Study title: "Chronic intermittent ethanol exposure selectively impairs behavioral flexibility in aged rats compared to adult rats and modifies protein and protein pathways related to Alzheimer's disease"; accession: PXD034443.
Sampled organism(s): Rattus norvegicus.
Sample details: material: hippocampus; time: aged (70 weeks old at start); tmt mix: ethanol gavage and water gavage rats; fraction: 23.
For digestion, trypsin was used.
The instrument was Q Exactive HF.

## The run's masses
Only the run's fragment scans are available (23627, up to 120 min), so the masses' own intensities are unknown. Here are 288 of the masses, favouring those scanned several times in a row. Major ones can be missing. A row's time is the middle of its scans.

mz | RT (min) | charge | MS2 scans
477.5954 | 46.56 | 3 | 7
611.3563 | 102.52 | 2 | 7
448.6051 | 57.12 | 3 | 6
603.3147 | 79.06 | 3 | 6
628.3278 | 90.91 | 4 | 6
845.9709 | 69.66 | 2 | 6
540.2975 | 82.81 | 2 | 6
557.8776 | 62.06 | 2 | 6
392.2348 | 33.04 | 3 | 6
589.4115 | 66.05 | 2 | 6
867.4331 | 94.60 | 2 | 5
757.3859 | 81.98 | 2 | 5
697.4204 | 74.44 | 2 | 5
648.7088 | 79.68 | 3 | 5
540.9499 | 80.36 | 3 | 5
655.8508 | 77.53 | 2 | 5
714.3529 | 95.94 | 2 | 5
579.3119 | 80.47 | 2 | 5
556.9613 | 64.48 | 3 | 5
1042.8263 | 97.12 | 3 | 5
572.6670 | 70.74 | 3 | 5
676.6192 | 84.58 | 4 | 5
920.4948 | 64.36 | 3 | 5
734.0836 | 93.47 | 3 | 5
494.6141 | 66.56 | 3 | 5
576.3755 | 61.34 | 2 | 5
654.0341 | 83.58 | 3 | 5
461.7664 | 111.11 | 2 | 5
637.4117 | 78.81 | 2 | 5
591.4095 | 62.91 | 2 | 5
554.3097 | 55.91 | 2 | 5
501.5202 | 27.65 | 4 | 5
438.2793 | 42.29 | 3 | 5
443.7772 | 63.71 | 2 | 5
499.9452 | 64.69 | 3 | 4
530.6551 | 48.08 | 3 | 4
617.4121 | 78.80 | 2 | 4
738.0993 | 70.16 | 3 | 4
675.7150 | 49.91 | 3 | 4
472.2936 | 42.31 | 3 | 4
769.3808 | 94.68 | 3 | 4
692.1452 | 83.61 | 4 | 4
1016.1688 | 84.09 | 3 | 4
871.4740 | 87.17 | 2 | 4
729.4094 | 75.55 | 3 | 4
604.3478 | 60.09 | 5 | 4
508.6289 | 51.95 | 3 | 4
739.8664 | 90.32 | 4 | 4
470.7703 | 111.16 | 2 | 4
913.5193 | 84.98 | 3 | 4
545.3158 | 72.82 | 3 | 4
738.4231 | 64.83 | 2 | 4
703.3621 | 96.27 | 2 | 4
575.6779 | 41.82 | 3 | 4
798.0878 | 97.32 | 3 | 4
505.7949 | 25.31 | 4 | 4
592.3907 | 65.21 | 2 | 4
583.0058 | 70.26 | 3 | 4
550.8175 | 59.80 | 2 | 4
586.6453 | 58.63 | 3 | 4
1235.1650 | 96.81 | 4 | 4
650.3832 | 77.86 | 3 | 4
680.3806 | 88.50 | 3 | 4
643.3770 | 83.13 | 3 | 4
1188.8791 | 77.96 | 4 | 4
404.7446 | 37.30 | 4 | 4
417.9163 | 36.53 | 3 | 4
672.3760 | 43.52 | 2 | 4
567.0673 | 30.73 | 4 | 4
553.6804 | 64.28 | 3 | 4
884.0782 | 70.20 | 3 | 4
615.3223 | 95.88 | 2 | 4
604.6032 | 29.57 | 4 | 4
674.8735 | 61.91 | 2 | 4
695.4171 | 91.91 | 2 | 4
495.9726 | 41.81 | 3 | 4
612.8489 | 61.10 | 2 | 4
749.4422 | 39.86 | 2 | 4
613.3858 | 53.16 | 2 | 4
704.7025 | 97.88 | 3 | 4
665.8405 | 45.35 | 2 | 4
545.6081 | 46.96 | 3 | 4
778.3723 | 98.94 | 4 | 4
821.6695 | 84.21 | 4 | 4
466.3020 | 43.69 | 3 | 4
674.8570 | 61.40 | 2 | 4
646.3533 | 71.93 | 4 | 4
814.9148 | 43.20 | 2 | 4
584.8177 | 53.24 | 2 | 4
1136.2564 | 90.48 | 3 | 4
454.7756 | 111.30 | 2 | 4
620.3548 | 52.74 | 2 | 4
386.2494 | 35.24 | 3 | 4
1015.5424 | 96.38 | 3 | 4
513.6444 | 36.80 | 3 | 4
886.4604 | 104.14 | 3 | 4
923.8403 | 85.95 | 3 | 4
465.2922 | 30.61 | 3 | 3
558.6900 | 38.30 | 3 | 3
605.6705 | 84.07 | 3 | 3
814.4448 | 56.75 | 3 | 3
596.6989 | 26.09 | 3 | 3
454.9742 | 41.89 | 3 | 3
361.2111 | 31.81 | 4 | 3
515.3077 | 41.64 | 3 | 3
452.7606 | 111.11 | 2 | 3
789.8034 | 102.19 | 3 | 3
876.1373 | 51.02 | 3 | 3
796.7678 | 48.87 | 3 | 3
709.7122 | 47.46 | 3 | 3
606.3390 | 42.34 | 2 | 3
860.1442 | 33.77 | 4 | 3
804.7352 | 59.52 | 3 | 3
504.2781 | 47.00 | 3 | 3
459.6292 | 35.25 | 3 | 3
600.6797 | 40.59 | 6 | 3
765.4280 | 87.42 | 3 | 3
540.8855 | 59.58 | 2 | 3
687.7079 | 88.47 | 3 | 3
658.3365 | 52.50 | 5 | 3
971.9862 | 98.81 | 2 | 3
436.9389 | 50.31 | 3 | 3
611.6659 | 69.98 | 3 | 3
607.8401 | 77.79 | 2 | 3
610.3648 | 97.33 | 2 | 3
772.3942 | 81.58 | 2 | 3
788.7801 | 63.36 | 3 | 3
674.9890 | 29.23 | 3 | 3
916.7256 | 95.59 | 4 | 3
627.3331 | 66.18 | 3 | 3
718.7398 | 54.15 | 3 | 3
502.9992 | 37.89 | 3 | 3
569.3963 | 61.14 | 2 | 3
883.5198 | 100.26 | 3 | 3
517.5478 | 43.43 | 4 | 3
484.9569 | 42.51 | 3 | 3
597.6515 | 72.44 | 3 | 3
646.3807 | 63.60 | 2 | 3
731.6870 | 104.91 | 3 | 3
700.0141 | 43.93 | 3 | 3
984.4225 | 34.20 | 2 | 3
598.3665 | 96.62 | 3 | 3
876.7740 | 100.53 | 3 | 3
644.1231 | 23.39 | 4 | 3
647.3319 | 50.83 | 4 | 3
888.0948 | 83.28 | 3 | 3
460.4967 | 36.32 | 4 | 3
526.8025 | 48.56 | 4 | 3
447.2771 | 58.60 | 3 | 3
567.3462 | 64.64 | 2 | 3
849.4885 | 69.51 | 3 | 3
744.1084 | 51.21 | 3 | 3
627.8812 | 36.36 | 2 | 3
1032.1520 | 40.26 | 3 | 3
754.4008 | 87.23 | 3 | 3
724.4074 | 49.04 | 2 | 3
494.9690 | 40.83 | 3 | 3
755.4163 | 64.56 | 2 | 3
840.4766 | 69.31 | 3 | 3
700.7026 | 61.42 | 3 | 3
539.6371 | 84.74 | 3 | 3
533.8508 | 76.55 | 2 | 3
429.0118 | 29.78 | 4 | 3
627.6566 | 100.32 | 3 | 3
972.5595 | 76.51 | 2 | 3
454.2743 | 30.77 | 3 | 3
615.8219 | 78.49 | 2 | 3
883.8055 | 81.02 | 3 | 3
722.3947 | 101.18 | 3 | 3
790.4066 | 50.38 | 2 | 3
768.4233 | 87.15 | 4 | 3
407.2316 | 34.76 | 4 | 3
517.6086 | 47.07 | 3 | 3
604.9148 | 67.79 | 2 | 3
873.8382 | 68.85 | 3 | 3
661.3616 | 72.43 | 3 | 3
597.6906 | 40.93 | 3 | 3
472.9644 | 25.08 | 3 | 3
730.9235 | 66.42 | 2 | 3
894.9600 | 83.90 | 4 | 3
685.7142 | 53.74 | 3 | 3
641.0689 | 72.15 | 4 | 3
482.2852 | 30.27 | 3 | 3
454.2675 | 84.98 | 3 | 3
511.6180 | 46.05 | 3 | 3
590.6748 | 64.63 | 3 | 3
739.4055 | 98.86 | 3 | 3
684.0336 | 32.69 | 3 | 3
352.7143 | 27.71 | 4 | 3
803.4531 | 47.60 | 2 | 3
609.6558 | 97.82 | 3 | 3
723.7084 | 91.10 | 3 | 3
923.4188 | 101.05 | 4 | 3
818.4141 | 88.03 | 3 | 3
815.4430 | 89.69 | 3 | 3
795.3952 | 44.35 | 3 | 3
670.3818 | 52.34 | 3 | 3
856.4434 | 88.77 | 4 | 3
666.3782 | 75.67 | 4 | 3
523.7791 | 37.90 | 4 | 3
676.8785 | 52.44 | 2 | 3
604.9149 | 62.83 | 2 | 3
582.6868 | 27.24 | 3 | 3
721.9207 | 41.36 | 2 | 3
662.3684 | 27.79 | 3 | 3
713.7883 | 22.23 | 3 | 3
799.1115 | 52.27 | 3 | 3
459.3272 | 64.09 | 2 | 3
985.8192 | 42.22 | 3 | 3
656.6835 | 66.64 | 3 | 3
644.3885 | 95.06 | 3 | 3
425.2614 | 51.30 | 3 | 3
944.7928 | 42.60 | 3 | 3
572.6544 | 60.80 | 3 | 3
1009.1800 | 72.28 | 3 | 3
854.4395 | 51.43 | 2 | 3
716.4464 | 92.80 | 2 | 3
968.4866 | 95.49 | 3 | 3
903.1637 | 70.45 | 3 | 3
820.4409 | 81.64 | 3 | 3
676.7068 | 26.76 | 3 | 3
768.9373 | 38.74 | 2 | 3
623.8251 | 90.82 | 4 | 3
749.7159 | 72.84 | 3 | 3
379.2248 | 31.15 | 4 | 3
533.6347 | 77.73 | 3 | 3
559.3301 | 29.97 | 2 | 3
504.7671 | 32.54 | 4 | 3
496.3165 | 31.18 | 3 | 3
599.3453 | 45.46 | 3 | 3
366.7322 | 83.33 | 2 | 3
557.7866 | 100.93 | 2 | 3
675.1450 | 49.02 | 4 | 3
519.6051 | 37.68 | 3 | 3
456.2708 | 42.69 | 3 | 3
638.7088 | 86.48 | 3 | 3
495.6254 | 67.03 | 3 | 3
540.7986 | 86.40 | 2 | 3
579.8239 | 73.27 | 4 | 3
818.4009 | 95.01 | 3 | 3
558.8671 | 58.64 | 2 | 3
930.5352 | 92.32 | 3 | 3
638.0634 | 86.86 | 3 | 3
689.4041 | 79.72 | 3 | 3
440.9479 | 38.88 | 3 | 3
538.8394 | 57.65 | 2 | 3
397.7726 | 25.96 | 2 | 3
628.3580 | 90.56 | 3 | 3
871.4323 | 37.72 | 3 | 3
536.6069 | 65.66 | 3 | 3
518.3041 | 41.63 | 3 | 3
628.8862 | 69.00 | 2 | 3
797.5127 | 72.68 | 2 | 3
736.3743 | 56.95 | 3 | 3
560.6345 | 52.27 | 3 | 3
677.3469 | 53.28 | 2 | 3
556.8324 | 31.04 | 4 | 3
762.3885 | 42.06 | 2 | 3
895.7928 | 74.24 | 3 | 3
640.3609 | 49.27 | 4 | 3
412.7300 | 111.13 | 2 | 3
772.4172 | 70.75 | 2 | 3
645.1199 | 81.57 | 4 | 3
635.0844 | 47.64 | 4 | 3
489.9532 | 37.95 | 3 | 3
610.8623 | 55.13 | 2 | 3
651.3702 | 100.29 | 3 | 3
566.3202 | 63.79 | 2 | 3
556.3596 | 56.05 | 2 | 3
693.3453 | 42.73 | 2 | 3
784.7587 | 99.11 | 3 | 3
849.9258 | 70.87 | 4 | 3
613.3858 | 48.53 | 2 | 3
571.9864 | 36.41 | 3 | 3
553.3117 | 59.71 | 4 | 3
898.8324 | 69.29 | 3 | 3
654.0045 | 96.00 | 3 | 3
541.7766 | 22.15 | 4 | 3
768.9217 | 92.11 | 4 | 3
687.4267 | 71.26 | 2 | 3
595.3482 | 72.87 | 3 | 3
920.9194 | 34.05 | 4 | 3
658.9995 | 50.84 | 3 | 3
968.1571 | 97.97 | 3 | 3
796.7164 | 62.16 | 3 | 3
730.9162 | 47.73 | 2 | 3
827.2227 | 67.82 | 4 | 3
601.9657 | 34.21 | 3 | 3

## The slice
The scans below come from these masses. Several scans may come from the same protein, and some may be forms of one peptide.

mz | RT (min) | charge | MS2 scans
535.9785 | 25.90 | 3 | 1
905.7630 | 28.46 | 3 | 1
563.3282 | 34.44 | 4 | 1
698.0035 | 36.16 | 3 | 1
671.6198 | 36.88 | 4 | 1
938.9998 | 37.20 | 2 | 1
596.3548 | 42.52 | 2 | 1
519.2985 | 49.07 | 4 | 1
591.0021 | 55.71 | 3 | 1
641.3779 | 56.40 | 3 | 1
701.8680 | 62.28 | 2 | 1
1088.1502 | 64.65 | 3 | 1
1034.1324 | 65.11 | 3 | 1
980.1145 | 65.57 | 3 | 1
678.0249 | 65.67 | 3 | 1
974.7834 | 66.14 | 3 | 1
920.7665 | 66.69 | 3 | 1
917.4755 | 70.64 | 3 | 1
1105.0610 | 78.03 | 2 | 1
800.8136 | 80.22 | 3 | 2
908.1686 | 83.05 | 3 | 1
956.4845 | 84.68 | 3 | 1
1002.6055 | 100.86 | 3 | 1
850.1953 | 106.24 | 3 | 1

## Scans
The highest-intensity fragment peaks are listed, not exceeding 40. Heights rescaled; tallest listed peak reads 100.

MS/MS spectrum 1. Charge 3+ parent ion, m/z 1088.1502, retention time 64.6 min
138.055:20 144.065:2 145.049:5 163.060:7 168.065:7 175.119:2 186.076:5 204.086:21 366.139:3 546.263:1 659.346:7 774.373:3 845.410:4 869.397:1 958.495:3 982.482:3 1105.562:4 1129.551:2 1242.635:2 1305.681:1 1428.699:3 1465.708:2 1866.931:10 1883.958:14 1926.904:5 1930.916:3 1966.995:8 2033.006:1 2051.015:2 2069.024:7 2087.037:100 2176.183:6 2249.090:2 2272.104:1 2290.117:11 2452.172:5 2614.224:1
Fragment assignments: y1 175.12, y4 546.26, y5 659.35, y6 774.37, y7 845.41, y8 958.50, y9 1105.56, y11 1305.68, y12 1465.71, HexNAc fragment oxonium 138.06, HexNAc fragment oxonium 144.07, HexNAc-2H2O oxonium 168.07, HexNAc-H2O oxonium 186.08, HexNAc oxonium 204.09, HexHexNAc oxonium 366.14, Y0 1883.96, Y1 2087.04, Y2 2290.12, Y3 2452.17, Y4 2614.22
Peptide candidates: {"(tmtpro)-N(HexNAc2Hex6)C(cam)SIFLADINQER": "fairly confident"}
Source protein: Palmitoyl-protein thioesterase 1 (Ppt1, P45479)

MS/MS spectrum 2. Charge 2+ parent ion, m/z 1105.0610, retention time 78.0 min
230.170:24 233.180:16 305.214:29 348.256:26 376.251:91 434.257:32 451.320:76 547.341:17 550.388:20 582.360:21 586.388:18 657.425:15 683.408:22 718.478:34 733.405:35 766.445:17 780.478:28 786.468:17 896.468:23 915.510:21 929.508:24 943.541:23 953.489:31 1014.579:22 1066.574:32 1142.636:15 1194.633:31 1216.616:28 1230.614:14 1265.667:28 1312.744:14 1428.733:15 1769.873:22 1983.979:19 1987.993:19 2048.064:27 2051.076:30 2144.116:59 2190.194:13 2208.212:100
Fragment assignments: y1 451.32, y2 582.36, y3 683.41, b1 376.25, b3 586.39, b4 657.43, b5 786.47, b6 915.51, b8 1216.62, y4-CH4SO 766.45, y5-CH4SO 929.51, y7-CH4SO 1230.61, y12-CH4SO 1769.87, a1 348.26, cleaved tag 305.21
Peptide candidates: {"(tmtpro)-APLAEEWDYM(ox)TMK(tmtpro)": "confident"}
Source protein: Amine oxidase [flavin-containing] B (Maob, P19643)

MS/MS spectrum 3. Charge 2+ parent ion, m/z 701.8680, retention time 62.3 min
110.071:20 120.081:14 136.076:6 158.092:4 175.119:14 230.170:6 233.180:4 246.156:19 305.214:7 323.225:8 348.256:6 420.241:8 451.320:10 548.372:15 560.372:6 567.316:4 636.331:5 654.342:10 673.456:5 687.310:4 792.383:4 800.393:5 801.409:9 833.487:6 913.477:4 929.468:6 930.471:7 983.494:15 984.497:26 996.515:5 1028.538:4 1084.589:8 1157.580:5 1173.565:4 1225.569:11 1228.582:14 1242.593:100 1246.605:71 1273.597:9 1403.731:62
Fragment assignments: y1 175.12, y2 246.16, y8 983.49, b1 420.24, b3 654.34, b4 801.41, b5 929.47, b6 1028.54, b7 1157.58, y1-NH3 158.09, b3-H2O 636.33, F immonium 120.08, cleaved tag 305.21, b5 isotope 930.47
Peptide candidates: {"(tmtpro)-DFSFQVEAR": "confident"}
Source protein: Protocadherin 10 (Pcdh10, D3ZRX7)

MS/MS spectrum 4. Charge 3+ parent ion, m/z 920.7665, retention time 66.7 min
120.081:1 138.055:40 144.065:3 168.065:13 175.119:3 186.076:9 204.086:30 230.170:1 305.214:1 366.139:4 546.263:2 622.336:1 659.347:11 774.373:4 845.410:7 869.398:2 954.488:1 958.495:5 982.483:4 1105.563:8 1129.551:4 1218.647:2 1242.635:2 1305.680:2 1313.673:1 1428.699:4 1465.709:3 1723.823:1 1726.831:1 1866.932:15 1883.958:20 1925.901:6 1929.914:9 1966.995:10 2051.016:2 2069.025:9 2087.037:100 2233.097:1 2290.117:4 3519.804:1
Fragment assignments: y1 175.12, y4 546.26, y5 659.35, y6 774.37, y7 845.41, y8 958.50, y9 1105.56, y10 1218.65, y11 1305.68, y12 1465.71, HexNAc fragment oxonium 138.06, HexNAc fragment oxonium 144.07, HexNAc-2H2O oxonium 168.07, HexNAc-H2O oxonium 186.08, HexNAc oxonium 204.09, HexHexNAc oxonium 366.14, Y0 1883.96, Y1 2087.04, Y1+Fuc 2233.10, Y2 2290.12, F immonium 120.08, cleaved tag 305.21
Peptide candidates: {"(tmtpro)-N(HexNAc2Hex2Fuc1)C(cam)SIFLADINQER": "fairly confident"}
Source protein: Palmitoyl-protein thioesterase 1 (Ppt1, P45479)

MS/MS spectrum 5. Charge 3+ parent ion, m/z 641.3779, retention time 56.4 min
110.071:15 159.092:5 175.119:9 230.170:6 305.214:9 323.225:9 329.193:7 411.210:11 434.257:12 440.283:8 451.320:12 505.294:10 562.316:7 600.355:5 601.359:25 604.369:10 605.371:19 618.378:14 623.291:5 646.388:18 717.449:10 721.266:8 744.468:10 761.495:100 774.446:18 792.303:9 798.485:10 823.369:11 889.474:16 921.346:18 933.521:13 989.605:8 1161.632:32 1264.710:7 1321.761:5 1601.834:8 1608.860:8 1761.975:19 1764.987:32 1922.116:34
Fragment assignments: y1 451.32, y4 761.50, y6 989.61, b1 434.26, b2 505.29, b3 618.38, b4 717.45, b6 933.52, b8 1161.63, y4-NH3 744.47, precursor 1922.12, cleaved tag 305.21
Peptide candidates: {"(tmtpro)-EAIVTDLDPGRK(tmtpro)": "confident"}
Source protein: Tenascin XB (Tnxb, A0A8I6AJ44)

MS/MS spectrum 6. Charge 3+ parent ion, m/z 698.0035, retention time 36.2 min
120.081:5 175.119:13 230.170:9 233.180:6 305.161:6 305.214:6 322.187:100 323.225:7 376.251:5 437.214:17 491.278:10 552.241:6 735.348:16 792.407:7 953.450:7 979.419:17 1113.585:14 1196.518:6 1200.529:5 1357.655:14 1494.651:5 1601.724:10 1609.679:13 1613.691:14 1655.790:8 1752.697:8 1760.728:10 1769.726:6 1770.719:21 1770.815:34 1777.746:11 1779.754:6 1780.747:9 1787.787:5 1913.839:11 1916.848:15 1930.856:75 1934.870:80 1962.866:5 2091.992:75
Fragment assignments: y1 175.12, y2 322.19, y3 437.21, y4 552.24, y6 1113.59, y8 1357.66, y10 1601.72, b1 376.25, b2 491.28, b4 735.35, b6 979.42, b9 1655.79, b10 1770.82, y2-NH3 305.16, precursor 2091.99, internal-DEDK(tmtpro) 792.41, F immonium 120.08, cleaved tag 305.21
Peptide candidates: {"(tmtpro)-ADEDEDK(tmtpro)EDDFR": "confident"}
Source protein: a variant or close relative of Palmitoyltransferase ZDHHC5 (Zdhhc5, Q2THW7)

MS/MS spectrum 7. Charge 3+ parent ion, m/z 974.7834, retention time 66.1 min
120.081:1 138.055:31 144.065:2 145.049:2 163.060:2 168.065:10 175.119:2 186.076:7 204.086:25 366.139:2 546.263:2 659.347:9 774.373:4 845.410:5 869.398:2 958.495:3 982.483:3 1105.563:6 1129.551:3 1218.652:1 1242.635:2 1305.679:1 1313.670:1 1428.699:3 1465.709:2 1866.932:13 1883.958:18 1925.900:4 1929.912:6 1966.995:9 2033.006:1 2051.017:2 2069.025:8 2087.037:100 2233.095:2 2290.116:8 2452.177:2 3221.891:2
Fragment assignments: y1 175.12, y4 546.26, y5 659.35, y6 774.37, y7 845.41, y8 958.50, y9 1105.56, y10 1218.65, y11 1305.68, y12 1465.71, HexNAc fragment oxonium 138.06, HexNAc fragment oxonium 144.07, HexNAc-2H2O oxonium 168.07, HexNAc-H2O oxonium 186.08, HexNAc oxonium 204.09, HexHexNAc oxonium 366.14, Y0 1883.96, Y1 2087.04, Y1+Fuc 2233.10, Y2 2290.12, Y3 2452.18, F immonium 120.08
Peptide candidates: {"(tmtpro)-N(HexNAc2Hex3Fuc1)C(cam)SIFLADINQER": "fairly confident"}
Source protein: Palmitoyl-protein thioesterase 1 (Ppt1, P45479)

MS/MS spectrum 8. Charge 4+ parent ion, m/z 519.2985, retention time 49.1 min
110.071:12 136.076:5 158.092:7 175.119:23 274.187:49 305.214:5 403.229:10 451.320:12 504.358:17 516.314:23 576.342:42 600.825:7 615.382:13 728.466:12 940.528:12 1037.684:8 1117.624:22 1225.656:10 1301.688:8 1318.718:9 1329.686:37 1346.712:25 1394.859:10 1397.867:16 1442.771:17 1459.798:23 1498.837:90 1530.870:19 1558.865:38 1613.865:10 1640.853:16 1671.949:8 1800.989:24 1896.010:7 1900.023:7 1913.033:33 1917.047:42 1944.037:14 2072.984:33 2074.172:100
Fragment assignments: y1 175.12, y2 274.19, y3 403.23, y4 516.31, y5 615.38, y6 728.47, y9 1117.62, y12 1498.84, y13 1613.87, b2 576.34, b8 1346.71, b9 1459.80, b10 1558.87, b11 1671.95, b12 1800.99, y1-NH3 158.09, b5-NH3 940.53, b7-NH3++ 600.83, b8-NH3 1329.69, b9-NH3 1442.77, a8 1318.72, a10 1530.87, precursor 2074.17, Y immonium 136.08, cleaved tag 305.21
Peptide candidates: {"(tmtpro)-RDPQRPYELVIEVR": "confident"}
Source protein: Protocadherin 10 (Pcdh10, D3ZRX7)

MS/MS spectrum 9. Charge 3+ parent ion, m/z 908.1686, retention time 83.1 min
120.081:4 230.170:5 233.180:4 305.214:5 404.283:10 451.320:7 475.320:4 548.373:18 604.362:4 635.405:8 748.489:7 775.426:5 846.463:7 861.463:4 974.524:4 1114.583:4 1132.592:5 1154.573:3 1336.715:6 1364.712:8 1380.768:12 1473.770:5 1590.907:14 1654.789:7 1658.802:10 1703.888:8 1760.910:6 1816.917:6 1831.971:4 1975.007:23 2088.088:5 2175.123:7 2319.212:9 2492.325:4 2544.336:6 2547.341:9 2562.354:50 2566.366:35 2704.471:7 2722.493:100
Fragment assignments: y1 451.32, y2 548.37, y3 635.41, y4 748.49, y10 1380.77, y12 1590.91, y20 2319.21, b1 404.28, b2 475.32, b3 604.36, b5 775.43, b6 846.46, b7 974.52, b9 1132.59, b14 1703.89, b15 1760.91, b17 1975.01, b18 2088.09, b19 2175.12, b9-H2O 1114.58, precursor 2722.49, cleaved tag 305.21
Peptide candidates: {"(tmtpro)-VAENGAQSAPLPLEGVDISPK(tmtpro) + a sodium ion in place of a proton (+21.982 Da) (site open)": "fairly confident"}
Source protein: Peptidyl-prolyl cis-trans isomerase FKBP4 (Fkbp4, Q9QVC8)

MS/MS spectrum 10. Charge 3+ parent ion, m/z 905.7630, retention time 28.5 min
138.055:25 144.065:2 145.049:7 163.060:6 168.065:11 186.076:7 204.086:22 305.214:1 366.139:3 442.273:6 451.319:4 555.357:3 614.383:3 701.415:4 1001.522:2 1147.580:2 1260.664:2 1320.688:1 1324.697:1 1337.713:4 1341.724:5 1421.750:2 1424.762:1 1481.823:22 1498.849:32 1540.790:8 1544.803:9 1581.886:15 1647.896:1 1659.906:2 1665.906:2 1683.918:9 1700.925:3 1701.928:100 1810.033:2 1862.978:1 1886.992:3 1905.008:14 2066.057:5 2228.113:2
Fragment assignments: y1 451.32, y2 614.38, y3 701.42, b1 442.27, b2 555.36, HexNAc fragment oxonium 138.06, HexNAc fragment oxonium 144.07, HexNAc-2H2O oxonium 168.07, HexNAc-H2O oxonium 186.08, HexNAc oxonium 204.09, HexHexNAc oxonium 366.14, Y0 1498.85, Y1 1701.93, Y2 1905.01, cleaved tag 305.21
Peptide candidates: {"(tmtpro)-HIN(HexNAc2Hex5)ESYK(tmtpro)": "fairly confident"}
Source protein: Palmitoyl-protein thioesterase 1 (Ppt1, P45479)

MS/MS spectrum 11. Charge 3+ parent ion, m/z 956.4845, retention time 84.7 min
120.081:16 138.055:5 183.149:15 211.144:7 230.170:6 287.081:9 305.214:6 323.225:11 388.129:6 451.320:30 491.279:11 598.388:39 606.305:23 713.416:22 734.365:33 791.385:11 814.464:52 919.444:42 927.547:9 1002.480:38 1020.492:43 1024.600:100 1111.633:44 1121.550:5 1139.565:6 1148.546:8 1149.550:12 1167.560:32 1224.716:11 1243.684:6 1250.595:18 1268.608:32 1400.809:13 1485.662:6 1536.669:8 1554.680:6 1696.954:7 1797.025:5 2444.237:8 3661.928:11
Fragment assignments: y1 451.32, y2 598.39, y3 713.42, y4 814.46, y5 927.55, y6 1024.60, y7 1111.63, y8 1224.72, b2 491.28, b3 606.31, b4 734.37, b5 791.39, b6 919.44, b7 1020.49, b8 1167.56, b9 1268.61, b11 1485.66, b7-H2O 1002.48, b8-H2O 1149.55, b9-H2O 1250.60, b12-H2O 1554.68, a8 1139.57, internal-PI-CO 183.15, internal-PI 211.14, F immonium 120.08, cleaved tag 305.21
Peptide candidates: {"(tmtpro)-GEN(deam)QGQTFTC(cam)GSALSPITDFK(tmtpro)": "confident"}
Source protein: A-type potassium channel modulatory protein DPP6 (Dpp6, P46101)

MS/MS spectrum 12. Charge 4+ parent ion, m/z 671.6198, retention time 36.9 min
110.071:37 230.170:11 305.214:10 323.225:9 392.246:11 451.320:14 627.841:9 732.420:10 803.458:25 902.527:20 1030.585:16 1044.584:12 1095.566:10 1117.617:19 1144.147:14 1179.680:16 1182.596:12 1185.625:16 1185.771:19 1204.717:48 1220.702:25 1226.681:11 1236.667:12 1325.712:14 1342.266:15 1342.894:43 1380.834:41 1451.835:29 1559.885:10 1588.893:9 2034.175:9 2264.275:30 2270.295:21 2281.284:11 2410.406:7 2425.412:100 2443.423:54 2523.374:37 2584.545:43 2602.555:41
Fragment assignments: y1 451.32, y7 1095.57, b9 1451.84, b10 1588.89, H immonium 110.07, cleaved tag 305.21
Peptide candidates: {"(tmtpro)-AK(tmtpro)TEVAAGDHPTDAEMK(tmtpro)": "tentative"}
Source protein: Peptidyl-prolyl cis-trans isomerase FKBP4 (Fkbp4, Q9QVC8), if the peptide is right

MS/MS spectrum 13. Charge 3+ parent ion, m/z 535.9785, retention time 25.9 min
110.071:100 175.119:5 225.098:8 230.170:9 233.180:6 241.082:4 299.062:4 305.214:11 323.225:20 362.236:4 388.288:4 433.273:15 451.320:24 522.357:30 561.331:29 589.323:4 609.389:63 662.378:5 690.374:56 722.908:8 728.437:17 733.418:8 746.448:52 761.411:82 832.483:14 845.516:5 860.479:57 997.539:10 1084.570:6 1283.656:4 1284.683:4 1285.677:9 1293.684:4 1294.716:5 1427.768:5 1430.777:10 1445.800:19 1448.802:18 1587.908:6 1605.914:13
Fragment assignments: y1 451.32, y2 522.36, y3 609.39, y4 746.45, y5 845.52, b1 362.24, b2 433.27, b3 561.33, b4 690.37, b5 761.41, b6 860.48, b7 997.54, b8 1084.57, y4-H2O 728.44, a4 662.38, a5 733.42, a6 832.48, precursor 1605.91, internal-HS 225.10, H immonium 110.07, cleaved tag 305.21
Peptide candidates: {"(tmtpro)-GAQEAVHSAK(tmtpro)": "confident"}
Source protein: NEDD4-binding protein 1 (N4bp1, D3ZT79)

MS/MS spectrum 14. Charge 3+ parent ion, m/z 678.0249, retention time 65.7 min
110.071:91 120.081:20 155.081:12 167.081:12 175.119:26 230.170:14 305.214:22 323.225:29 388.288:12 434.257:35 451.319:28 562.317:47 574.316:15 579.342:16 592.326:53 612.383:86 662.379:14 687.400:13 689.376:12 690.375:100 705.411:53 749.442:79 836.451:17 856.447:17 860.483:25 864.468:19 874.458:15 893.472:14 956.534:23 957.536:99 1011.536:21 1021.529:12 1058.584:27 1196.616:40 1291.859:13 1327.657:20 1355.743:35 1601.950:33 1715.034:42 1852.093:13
Fragment assignments: y1 175.12, y5 612.38, y6 749.44, y7 864.47, y8 1011.54, y10 1196.62, y11 1327.66, b1 434.26, b3 592.33, b4 705.41, b5 836.45, b6 893.47, b7 1021.53, b3-H2O 574.32, b4-H2O 687.40, H immonium 110.07, F immonium 120.08, cleaved tag 305.21
Peptide candidates: {"(tmtpro)-EASIMGQFDHPNIIR": "confident"}
Source protein: Ephrin type-A receptor 6 (Epha6, P54758) (or a close relative)

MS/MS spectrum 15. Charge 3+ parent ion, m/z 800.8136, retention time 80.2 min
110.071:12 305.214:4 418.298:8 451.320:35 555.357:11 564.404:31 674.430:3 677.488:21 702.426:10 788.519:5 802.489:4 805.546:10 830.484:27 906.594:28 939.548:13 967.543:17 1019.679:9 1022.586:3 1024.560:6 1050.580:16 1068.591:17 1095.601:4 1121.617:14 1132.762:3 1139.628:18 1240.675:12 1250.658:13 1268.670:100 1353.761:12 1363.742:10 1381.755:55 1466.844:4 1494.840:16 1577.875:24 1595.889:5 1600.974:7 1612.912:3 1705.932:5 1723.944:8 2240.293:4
Fragment assignments: y1 451.32, y2 564.40, y3 677.49, y4 805.55, y5 906.59, y6 1019.68, y7 1132.76, b1 418.30, b2 555.36, b3 702.43, b4 830.48, b5 967.54, b6 1068.59, b7 1139.63, b8 1268.67, b9 1381.76, b10 1494.84, b11 1595.89, b12 1723.94, y4-NH3 788.52, b6-H2O 1050.58, b7-H2O 1121.62, b8-H2O 1250.66, b9-H2O 1363.74, b11-H2O 1577.88, b12-H2O 1705.93, a3 674.43, a4 802.49, a5 939.55, a8 1240.68, a9 1353.76, a10 1466.84, H immonium 110.07, cleaved tag 305.21
Peptide candidates: {"(tmtpro)-IHFQHTAELITQLIK(tmtpro)": "confident"}
Source protein: A-type potassium channel modulatory protein DPP6 (Dpp6, P46101)

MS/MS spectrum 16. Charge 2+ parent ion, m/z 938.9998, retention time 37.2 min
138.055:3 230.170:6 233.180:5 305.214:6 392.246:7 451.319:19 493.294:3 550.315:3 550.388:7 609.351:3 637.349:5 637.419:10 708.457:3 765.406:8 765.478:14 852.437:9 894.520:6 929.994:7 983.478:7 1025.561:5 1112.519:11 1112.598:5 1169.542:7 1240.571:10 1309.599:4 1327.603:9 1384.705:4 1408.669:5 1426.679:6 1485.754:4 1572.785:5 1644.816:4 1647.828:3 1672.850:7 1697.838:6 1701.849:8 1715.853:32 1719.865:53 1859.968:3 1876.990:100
Fragment assignments: y1 451.32, y2 550.39, y3 637.42, y4 708.46, y5 765.48, y6 894.52, y7 1025.56, y8 1112.60, y11 1384.71, y12 1485.75, b1 392.25, b2 493.29, b3 550.32, b4 637.35, b5 765.41, b6 852.44, b7 983.48, b8 1112.52, b9 1169.54, b10 1240.57, b11 1327.60, b12 1426.68, b11-H2O 1309.60, b12-H2O 1408.67, a4 609.35, precursor-H2O++ 929.99, precursor 1876.99, cleaved tag 305.21
Peptide candidates: {"(tmtpro)-STGSQSMEGASVK(tmtpro)": "confident"}
Source protein: WASH complex subunit 2 (Washc2, Q80X08)

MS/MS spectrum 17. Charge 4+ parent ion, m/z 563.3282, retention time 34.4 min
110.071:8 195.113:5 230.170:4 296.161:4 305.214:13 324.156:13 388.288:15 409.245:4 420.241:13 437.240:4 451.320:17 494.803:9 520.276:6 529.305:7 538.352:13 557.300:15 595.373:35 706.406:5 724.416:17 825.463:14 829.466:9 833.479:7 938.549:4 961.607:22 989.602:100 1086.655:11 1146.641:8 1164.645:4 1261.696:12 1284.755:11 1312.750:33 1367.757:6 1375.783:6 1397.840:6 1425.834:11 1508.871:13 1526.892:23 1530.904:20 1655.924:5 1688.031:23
Fragment assignments: y1 451.32, y2 538.35, y3 595.37, y4 724.42, y5 825.46, y6 938.55, y8 1164.65, y9 1261.70, b1 420.24, b2 557.30, b3 989.60, b4 1086.66, b6 1312.75, b7 1425.83, b8 1526.89, b9 1655.92, y4-H2O 706.41, y8-H2O 1146.64, b8-H2O 1508.87, a2 529.31, a3 961.61, a6 1284.76, a7 1397.84, internal-PP 195.11, internal-PPE 324.16, internal-PPEL 437.24, H immonium 110.07, cleaved tag 305.21
Peptide candidates: {"(tmtpro)-DHK(tmtpro)PPELTEGSK(tmtpro)": "confident"}
Source protein: WASH complex subunit 2 (Washc2, Q80X08)

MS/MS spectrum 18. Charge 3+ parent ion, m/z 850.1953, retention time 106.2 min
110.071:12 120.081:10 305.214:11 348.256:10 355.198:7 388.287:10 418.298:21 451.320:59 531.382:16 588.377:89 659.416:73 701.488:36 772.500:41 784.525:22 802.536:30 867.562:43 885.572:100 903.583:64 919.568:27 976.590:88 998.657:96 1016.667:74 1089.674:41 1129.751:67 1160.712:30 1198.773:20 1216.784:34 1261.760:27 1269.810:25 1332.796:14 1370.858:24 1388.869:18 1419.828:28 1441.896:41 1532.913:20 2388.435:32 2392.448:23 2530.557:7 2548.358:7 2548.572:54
Fragment assignments: y1 451.32, y2 588.38, y3 659.42, y4 772.50, y5 919.57, y6 976.59, y7 1089.67, y8 1160.71, y9 1261.76, y10 1332.80, y11 1419.83, y12 1532.91, b1 418.30, b2 531.38, b4 701.49, b5 802.54, b6 903.58, b7 1016.67, b8 1129.75, b9 1216.78, b11 1388.87, b5-H2O 784.53, b6-H2O 885.57, b7-H2O 998.66, b9-H2O 1198.77, b10-H2O 1269.81, b11-H2O 1370.86, b12-H2O 1441.90, precursor 2548.57, H immonium 110.07, F immonium 120.08, cleaved tag 305.21
Peptide candidates: {"(tmtpro)-LLGLTTILSATALGFLAHK(tmtpro)": "confident"}
Source protein: Amine oxidase [flavin-containing] B (Maob, P19643)

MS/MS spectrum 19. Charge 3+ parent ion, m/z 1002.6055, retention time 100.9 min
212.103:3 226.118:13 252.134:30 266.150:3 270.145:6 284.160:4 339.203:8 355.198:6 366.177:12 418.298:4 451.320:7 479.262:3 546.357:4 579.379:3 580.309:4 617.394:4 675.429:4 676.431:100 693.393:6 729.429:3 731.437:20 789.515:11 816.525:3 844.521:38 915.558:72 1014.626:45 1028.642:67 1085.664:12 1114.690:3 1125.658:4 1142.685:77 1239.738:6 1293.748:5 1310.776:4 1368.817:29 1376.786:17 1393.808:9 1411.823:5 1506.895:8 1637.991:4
Fragment assignments: y1 451.32, y3 579.38, y4 676.43, y5 789.52, y7 1014.63, y8 1085.66, y11 1368.82, b1 418.30, b2 546.36, b3 617.39, b4 731.44, b5 844.52, b6 915.56, b7 1028.64, b8 1142.69, b9 1239.74, b10 1310.78, b11 1411.82, b13 1637.99, b8-NH3 1125.66, b10-NH3 1293.75, b11-H2O 1393.81, b12-H2O 1506.90, a5 816.53, a8 1114.69, internal-NP 212.10, internal-PQ 226.12, internal-PAT-H2O 252.13, internal-PSV-H2O 266.15, internal-PAT 270.15, internal-PSV 284.16, internal-PQI 339.20, internal-PSVA 355.20, internal-PSVAPQ 580.31
Peptide candidates: {"(tmtpro)-IQANLAINPATLLPSVAPQIPGAK(tmtpro)": "confident"}
Source protein: WASH complex subunit 2 (Washc2, Q80X08)

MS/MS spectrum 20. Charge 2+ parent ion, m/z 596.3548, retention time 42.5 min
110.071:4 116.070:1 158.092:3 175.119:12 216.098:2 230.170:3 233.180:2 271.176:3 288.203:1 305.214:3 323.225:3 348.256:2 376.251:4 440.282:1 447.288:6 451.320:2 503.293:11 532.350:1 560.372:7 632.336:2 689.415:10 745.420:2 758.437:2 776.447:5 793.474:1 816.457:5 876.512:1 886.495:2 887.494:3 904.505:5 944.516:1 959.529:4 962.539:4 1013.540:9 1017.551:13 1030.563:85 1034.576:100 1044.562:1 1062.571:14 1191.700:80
Fragment assignments: y1 175.12, y2 288.20, y4 503.29, y5 632.34, y6 745.42, y7 816.46, b1 376.25, b2 447.29, b3 560.37, b4 689.42, b5 776.45, b6 904.51, y1-NH3 158.09, y2-NH3 271.18, b5-H2O 758.44, b6-H2O 886.50, a1 348.26, a6 876.51, precursor 1191.70, cleaved tag 305.21
Peptide candidates: {"(tmtpro)-AALESQLR": "confident"}
Source protein: Citron rho-interacting kinase (Cit, E9PSL7)

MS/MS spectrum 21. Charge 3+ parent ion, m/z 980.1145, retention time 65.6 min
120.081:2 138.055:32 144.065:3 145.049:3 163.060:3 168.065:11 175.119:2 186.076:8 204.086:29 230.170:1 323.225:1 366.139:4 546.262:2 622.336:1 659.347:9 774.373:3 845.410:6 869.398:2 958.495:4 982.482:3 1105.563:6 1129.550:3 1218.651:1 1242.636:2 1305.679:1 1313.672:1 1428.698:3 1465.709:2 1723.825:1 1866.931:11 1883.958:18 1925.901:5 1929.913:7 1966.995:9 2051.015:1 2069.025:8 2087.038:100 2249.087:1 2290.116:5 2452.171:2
Fragment assignments: y1 175.12, y4 546.26, y5 659.35, y6 774.37, y7 845.41, y8 958.50, y9 1105.56, y10 1218.65, y11 1305.68, y12 1465.71, HexNAc fragment oxonium 138.06, HexNAc fragment oxonium 144.07, HexNAc-2H2O oxonium 168.07, HexNAc-H2O oxonium 186.08, HexNAc oxonium 204.09, HexHexNAc oxonium 366.14, Y0 1883.96, Y1 2087.04, Y2 2290.12, Y3 2452.17, F immonium 120.08
Peptide candidates: {"(tmtpro)-N(HexNAc2Hex4)C(cam)SIFLADINQER": "fairly confident"}
Source protein: Palmitoyl-protein thioesterase 1 (Ppt1, P45479)

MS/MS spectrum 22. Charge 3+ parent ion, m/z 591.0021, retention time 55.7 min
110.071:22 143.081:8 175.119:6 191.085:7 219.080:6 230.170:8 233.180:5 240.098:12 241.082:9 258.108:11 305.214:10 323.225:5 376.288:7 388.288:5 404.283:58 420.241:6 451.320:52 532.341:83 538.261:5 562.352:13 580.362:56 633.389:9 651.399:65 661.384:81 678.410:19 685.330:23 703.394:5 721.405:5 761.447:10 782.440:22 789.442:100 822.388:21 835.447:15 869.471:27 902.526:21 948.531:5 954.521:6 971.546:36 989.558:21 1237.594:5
Fragment assignments: y1 451.32, y2 580.36, y3 651.40, y4 782.44, y5 869.47, b1 404.28, b2 532.34, b3 661.38, b4 789.44, b5 902.53, b6 989.56, y2-H2O 562.35, b6-H2O 971.55, a1 376.29, a3 633.39, a4 761.45, internal-SM-CO 191.09, internal-SM 219.08, internal-QE-H2O 240.10, internal-QE 258.11, cleaved tag 305.21
Peptide candidates: {"(tmtpro)-VQEQLSMAEK(tmtpro)": "confident"}
Source protein: Leucine zipper transcription factor-like protein 1 (Lztfl1, Q562C6)
Likely interfering peptide: (tmtpro)-DITSNIHFEAYR/3 at m/z 590.64, with y1 175.12, y4 538.26, y5 685.33, b4 721.41, y6 822.39, b5 835.45, b6 948.53, y10 1237.59

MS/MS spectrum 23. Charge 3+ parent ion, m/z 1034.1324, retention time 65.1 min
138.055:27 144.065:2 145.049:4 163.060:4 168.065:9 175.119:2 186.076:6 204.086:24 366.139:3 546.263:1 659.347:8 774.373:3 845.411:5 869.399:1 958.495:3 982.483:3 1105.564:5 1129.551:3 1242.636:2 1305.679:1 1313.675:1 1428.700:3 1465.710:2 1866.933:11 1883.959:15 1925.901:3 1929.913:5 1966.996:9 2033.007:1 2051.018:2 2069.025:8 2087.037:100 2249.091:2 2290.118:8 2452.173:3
Fragment assignments: y1 175.12, y4 546.26, y5 659.35, y6 774.37, y7 845.41, y8 958.50, y9 1105.56, y11 1305.68, y12 1465.71, HexNAc fragment oxonium 138.06, HexNAc fragment oxonium 144.07, HexNAc-2H2O oxonium 168.07, HexNAc-H2O oxonium 186.08, HexNAc oxonium 204.09, HexHexNAc oxonium 366.14, Y0 1883.96, Y1 2087.04, Y2 2290.12, Y3 2452.17
Peptide candidates: {"(tmtpro)-N(HexNAc2Hex5)C(cam)SIFLADINQER": "fairly confident"}
Source protein: Palmitoyl-protein thioesterase 1 (Ppt1, P45479)

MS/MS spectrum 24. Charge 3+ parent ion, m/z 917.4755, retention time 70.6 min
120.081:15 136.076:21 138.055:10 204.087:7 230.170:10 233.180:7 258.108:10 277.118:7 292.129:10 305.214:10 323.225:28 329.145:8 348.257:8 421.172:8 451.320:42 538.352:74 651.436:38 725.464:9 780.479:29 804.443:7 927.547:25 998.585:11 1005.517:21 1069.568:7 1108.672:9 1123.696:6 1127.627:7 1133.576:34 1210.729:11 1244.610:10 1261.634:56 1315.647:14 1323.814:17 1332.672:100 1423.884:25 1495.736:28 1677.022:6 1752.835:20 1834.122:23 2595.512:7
Fragment assignments: y1 451.32, y2 538.35, y3 651.44, y4 780.48, y5 927.55, y6 998.59, y7 1127.63, b5 804.44, b7 1005.52, b8 1133.58, b9 1261.63, b10 1332.67, b11 1495.74, b13 1752.84, b9-NH3 1244.61, b10-NH3 1315.65, internal-QE 258.11, internal-FE 277.12, internal-YQ 292.13, internal-QEA 329.15, internal-YQE 421.17, F immonium 120.08, Y immonium 136.08, cleaved tag 305.21
Peptide candidates: {"(tmtpro)-Q(-nh3)TTVSNSQQAYQEAFEISK(tmtpro)": "tentative", "(tmtpro)-QTTVSN(-nh3)SQQAYQEAFEISK(tmtpro)": "doubtful"}
Source protein: 14-3-3 protein beta/alpha (Ywhab, P35213), if the peptide is right

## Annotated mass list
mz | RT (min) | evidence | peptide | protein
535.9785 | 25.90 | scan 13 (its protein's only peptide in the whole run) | (tmtpro)-GAQEAVHSAK(tmtpro) | N4bp1 (rests on one peptide)
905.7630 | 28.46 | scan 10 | (tmtpro)-HIN(HexNAc2Hex5)ESYK(tmtpro) | Ppt1
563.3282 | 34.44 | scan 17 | (tmtpro)-DHK(tmtpro)PPELTEGSK(tmtpro) | Washc2
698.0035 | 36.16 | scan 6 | (tmtpro)-ADEDEDK(tmtpro)EDDFR | a variant or close relative of Zdhhc5
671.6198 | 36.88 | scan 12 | (tmtpro)-AK(tmtpro)TEVAAGDHPTDAEMK(tmtpro) (uncertain) | Fkbp4, if the peptide is right
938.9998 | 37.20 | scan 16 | (tmtpro)-STGSQSMEGASVK(tmtpro) | Washc2
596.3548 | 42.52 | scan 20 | (tmtpro)-AALESQLR | Cit
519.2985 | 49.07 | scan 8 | (tmtpro)-RDPQRPYELVIEVR | Pcdh10
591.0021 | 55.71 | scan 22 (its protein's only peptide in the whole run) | (tmtpro)-VQEQLSMAEK(tmtpro) | Lztfl1 (rests on one peptide)
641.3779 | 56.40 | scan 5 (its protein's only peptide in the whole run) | (tmtpro)-EAIVTDLDPGRK(tmtpro) | Tnxb (rests on one peptide)
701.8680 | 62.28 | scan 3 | (tmtpro)-DFSFQVEAR | Pcdh10
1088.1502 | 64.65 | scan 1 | (tmtpro)-N(HexNAc2Hex6)C(cam)SIFLADINQER | Ppt1
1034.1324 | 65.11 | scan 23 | (tmtpro)-N(HexNAc2Hex5)C(cam)SIFLADINQER | Ppt1
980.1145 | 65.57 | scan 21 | (tmtpro)-N(HexNAc2Hex4)C(cam)SIFLADINQER | Ppt1
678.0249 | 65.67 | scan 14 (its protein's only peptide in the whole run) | (tmtpro)-EASIMGQFDHPNIIR | Epha6 (or a close relative) (rests on one peptide)
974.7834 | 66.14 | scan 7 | (tmtpro)-N(HexNAc2Hex3Fuc1)C(cam)SIFLADINQER | Ppt1
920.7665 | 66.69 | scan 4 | (tmtpro)-N(HexNAc2Hex2Fuc1)C(cam)SIFLADINQER | Ppt1
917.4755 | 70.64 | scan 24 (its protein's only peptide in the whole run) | (tmtpro)-Q(-nh3)TTVSNSQQAYQEAFEISK(tmtpro) (only a guess) | Ywhab, if the peptide is right (rests on one peptide)
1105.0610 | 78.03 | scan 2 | (tmtpro)-APLAEEWDYM(ox)TMK(tmtpro) | Maob
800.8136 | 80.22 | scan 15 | (tmtpro)-IHFQHTAELITQLIK(tmtpro) | Dpp6
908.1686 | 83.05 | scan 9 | (tmtpro)-VAENGAQSAPLPLEGVDISPK(tmtpro) + a sodium ion in place of a proton (+21.982 Da) (site open) | Fkbp4
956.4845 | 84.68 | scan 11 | (tmtpro)-GEN(deam)QGQTFTC(cam)GSALSPITDFK(tmtpro) | Dpp6
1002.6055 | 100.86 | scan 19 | (tmtpro)-IQANLAINPATLLPSVAPQIPGAK(tmtpro) | Washc2
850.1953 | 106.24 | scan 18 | (tmtpro)-LLGLTTILSATALGFLAHK(tmtpro) | Maob

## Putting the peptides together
- Scans 1, 4, 7, 10, 21 and 23: 2 peptides of Palmitoyl-protein thioesterase 1 (Ppt1, P45479). These scans cover residues 197-216 of its 306 residues.
- Scans 2 and 18: 2 peptides of Amine oxidase [flavin-containing] B (Maob, P19643). These scans cover residues 137-149 and 495-513 of its 520 residues.
- Scans 3 and 8: 2 peptides of Protocadherin 10 (Pcdh10, D3ZRX7). These scans cover residues 538-546 and 648-661 of its 1088 residues.
- Scans 11 and 15: 2 peptides of A-type potassium channel modulatory protein DPP6 (Dpp6, P46101). These scans cover residues 720-740 and 789-803 of its 859 residues.
- Scans 16, 17 and 19: 3 peptides of WASH complex subunit 2 (Washc2, Q80X08). These scans cover residues 903-914, 945-968 and 1127-1139 of its 1328 residues.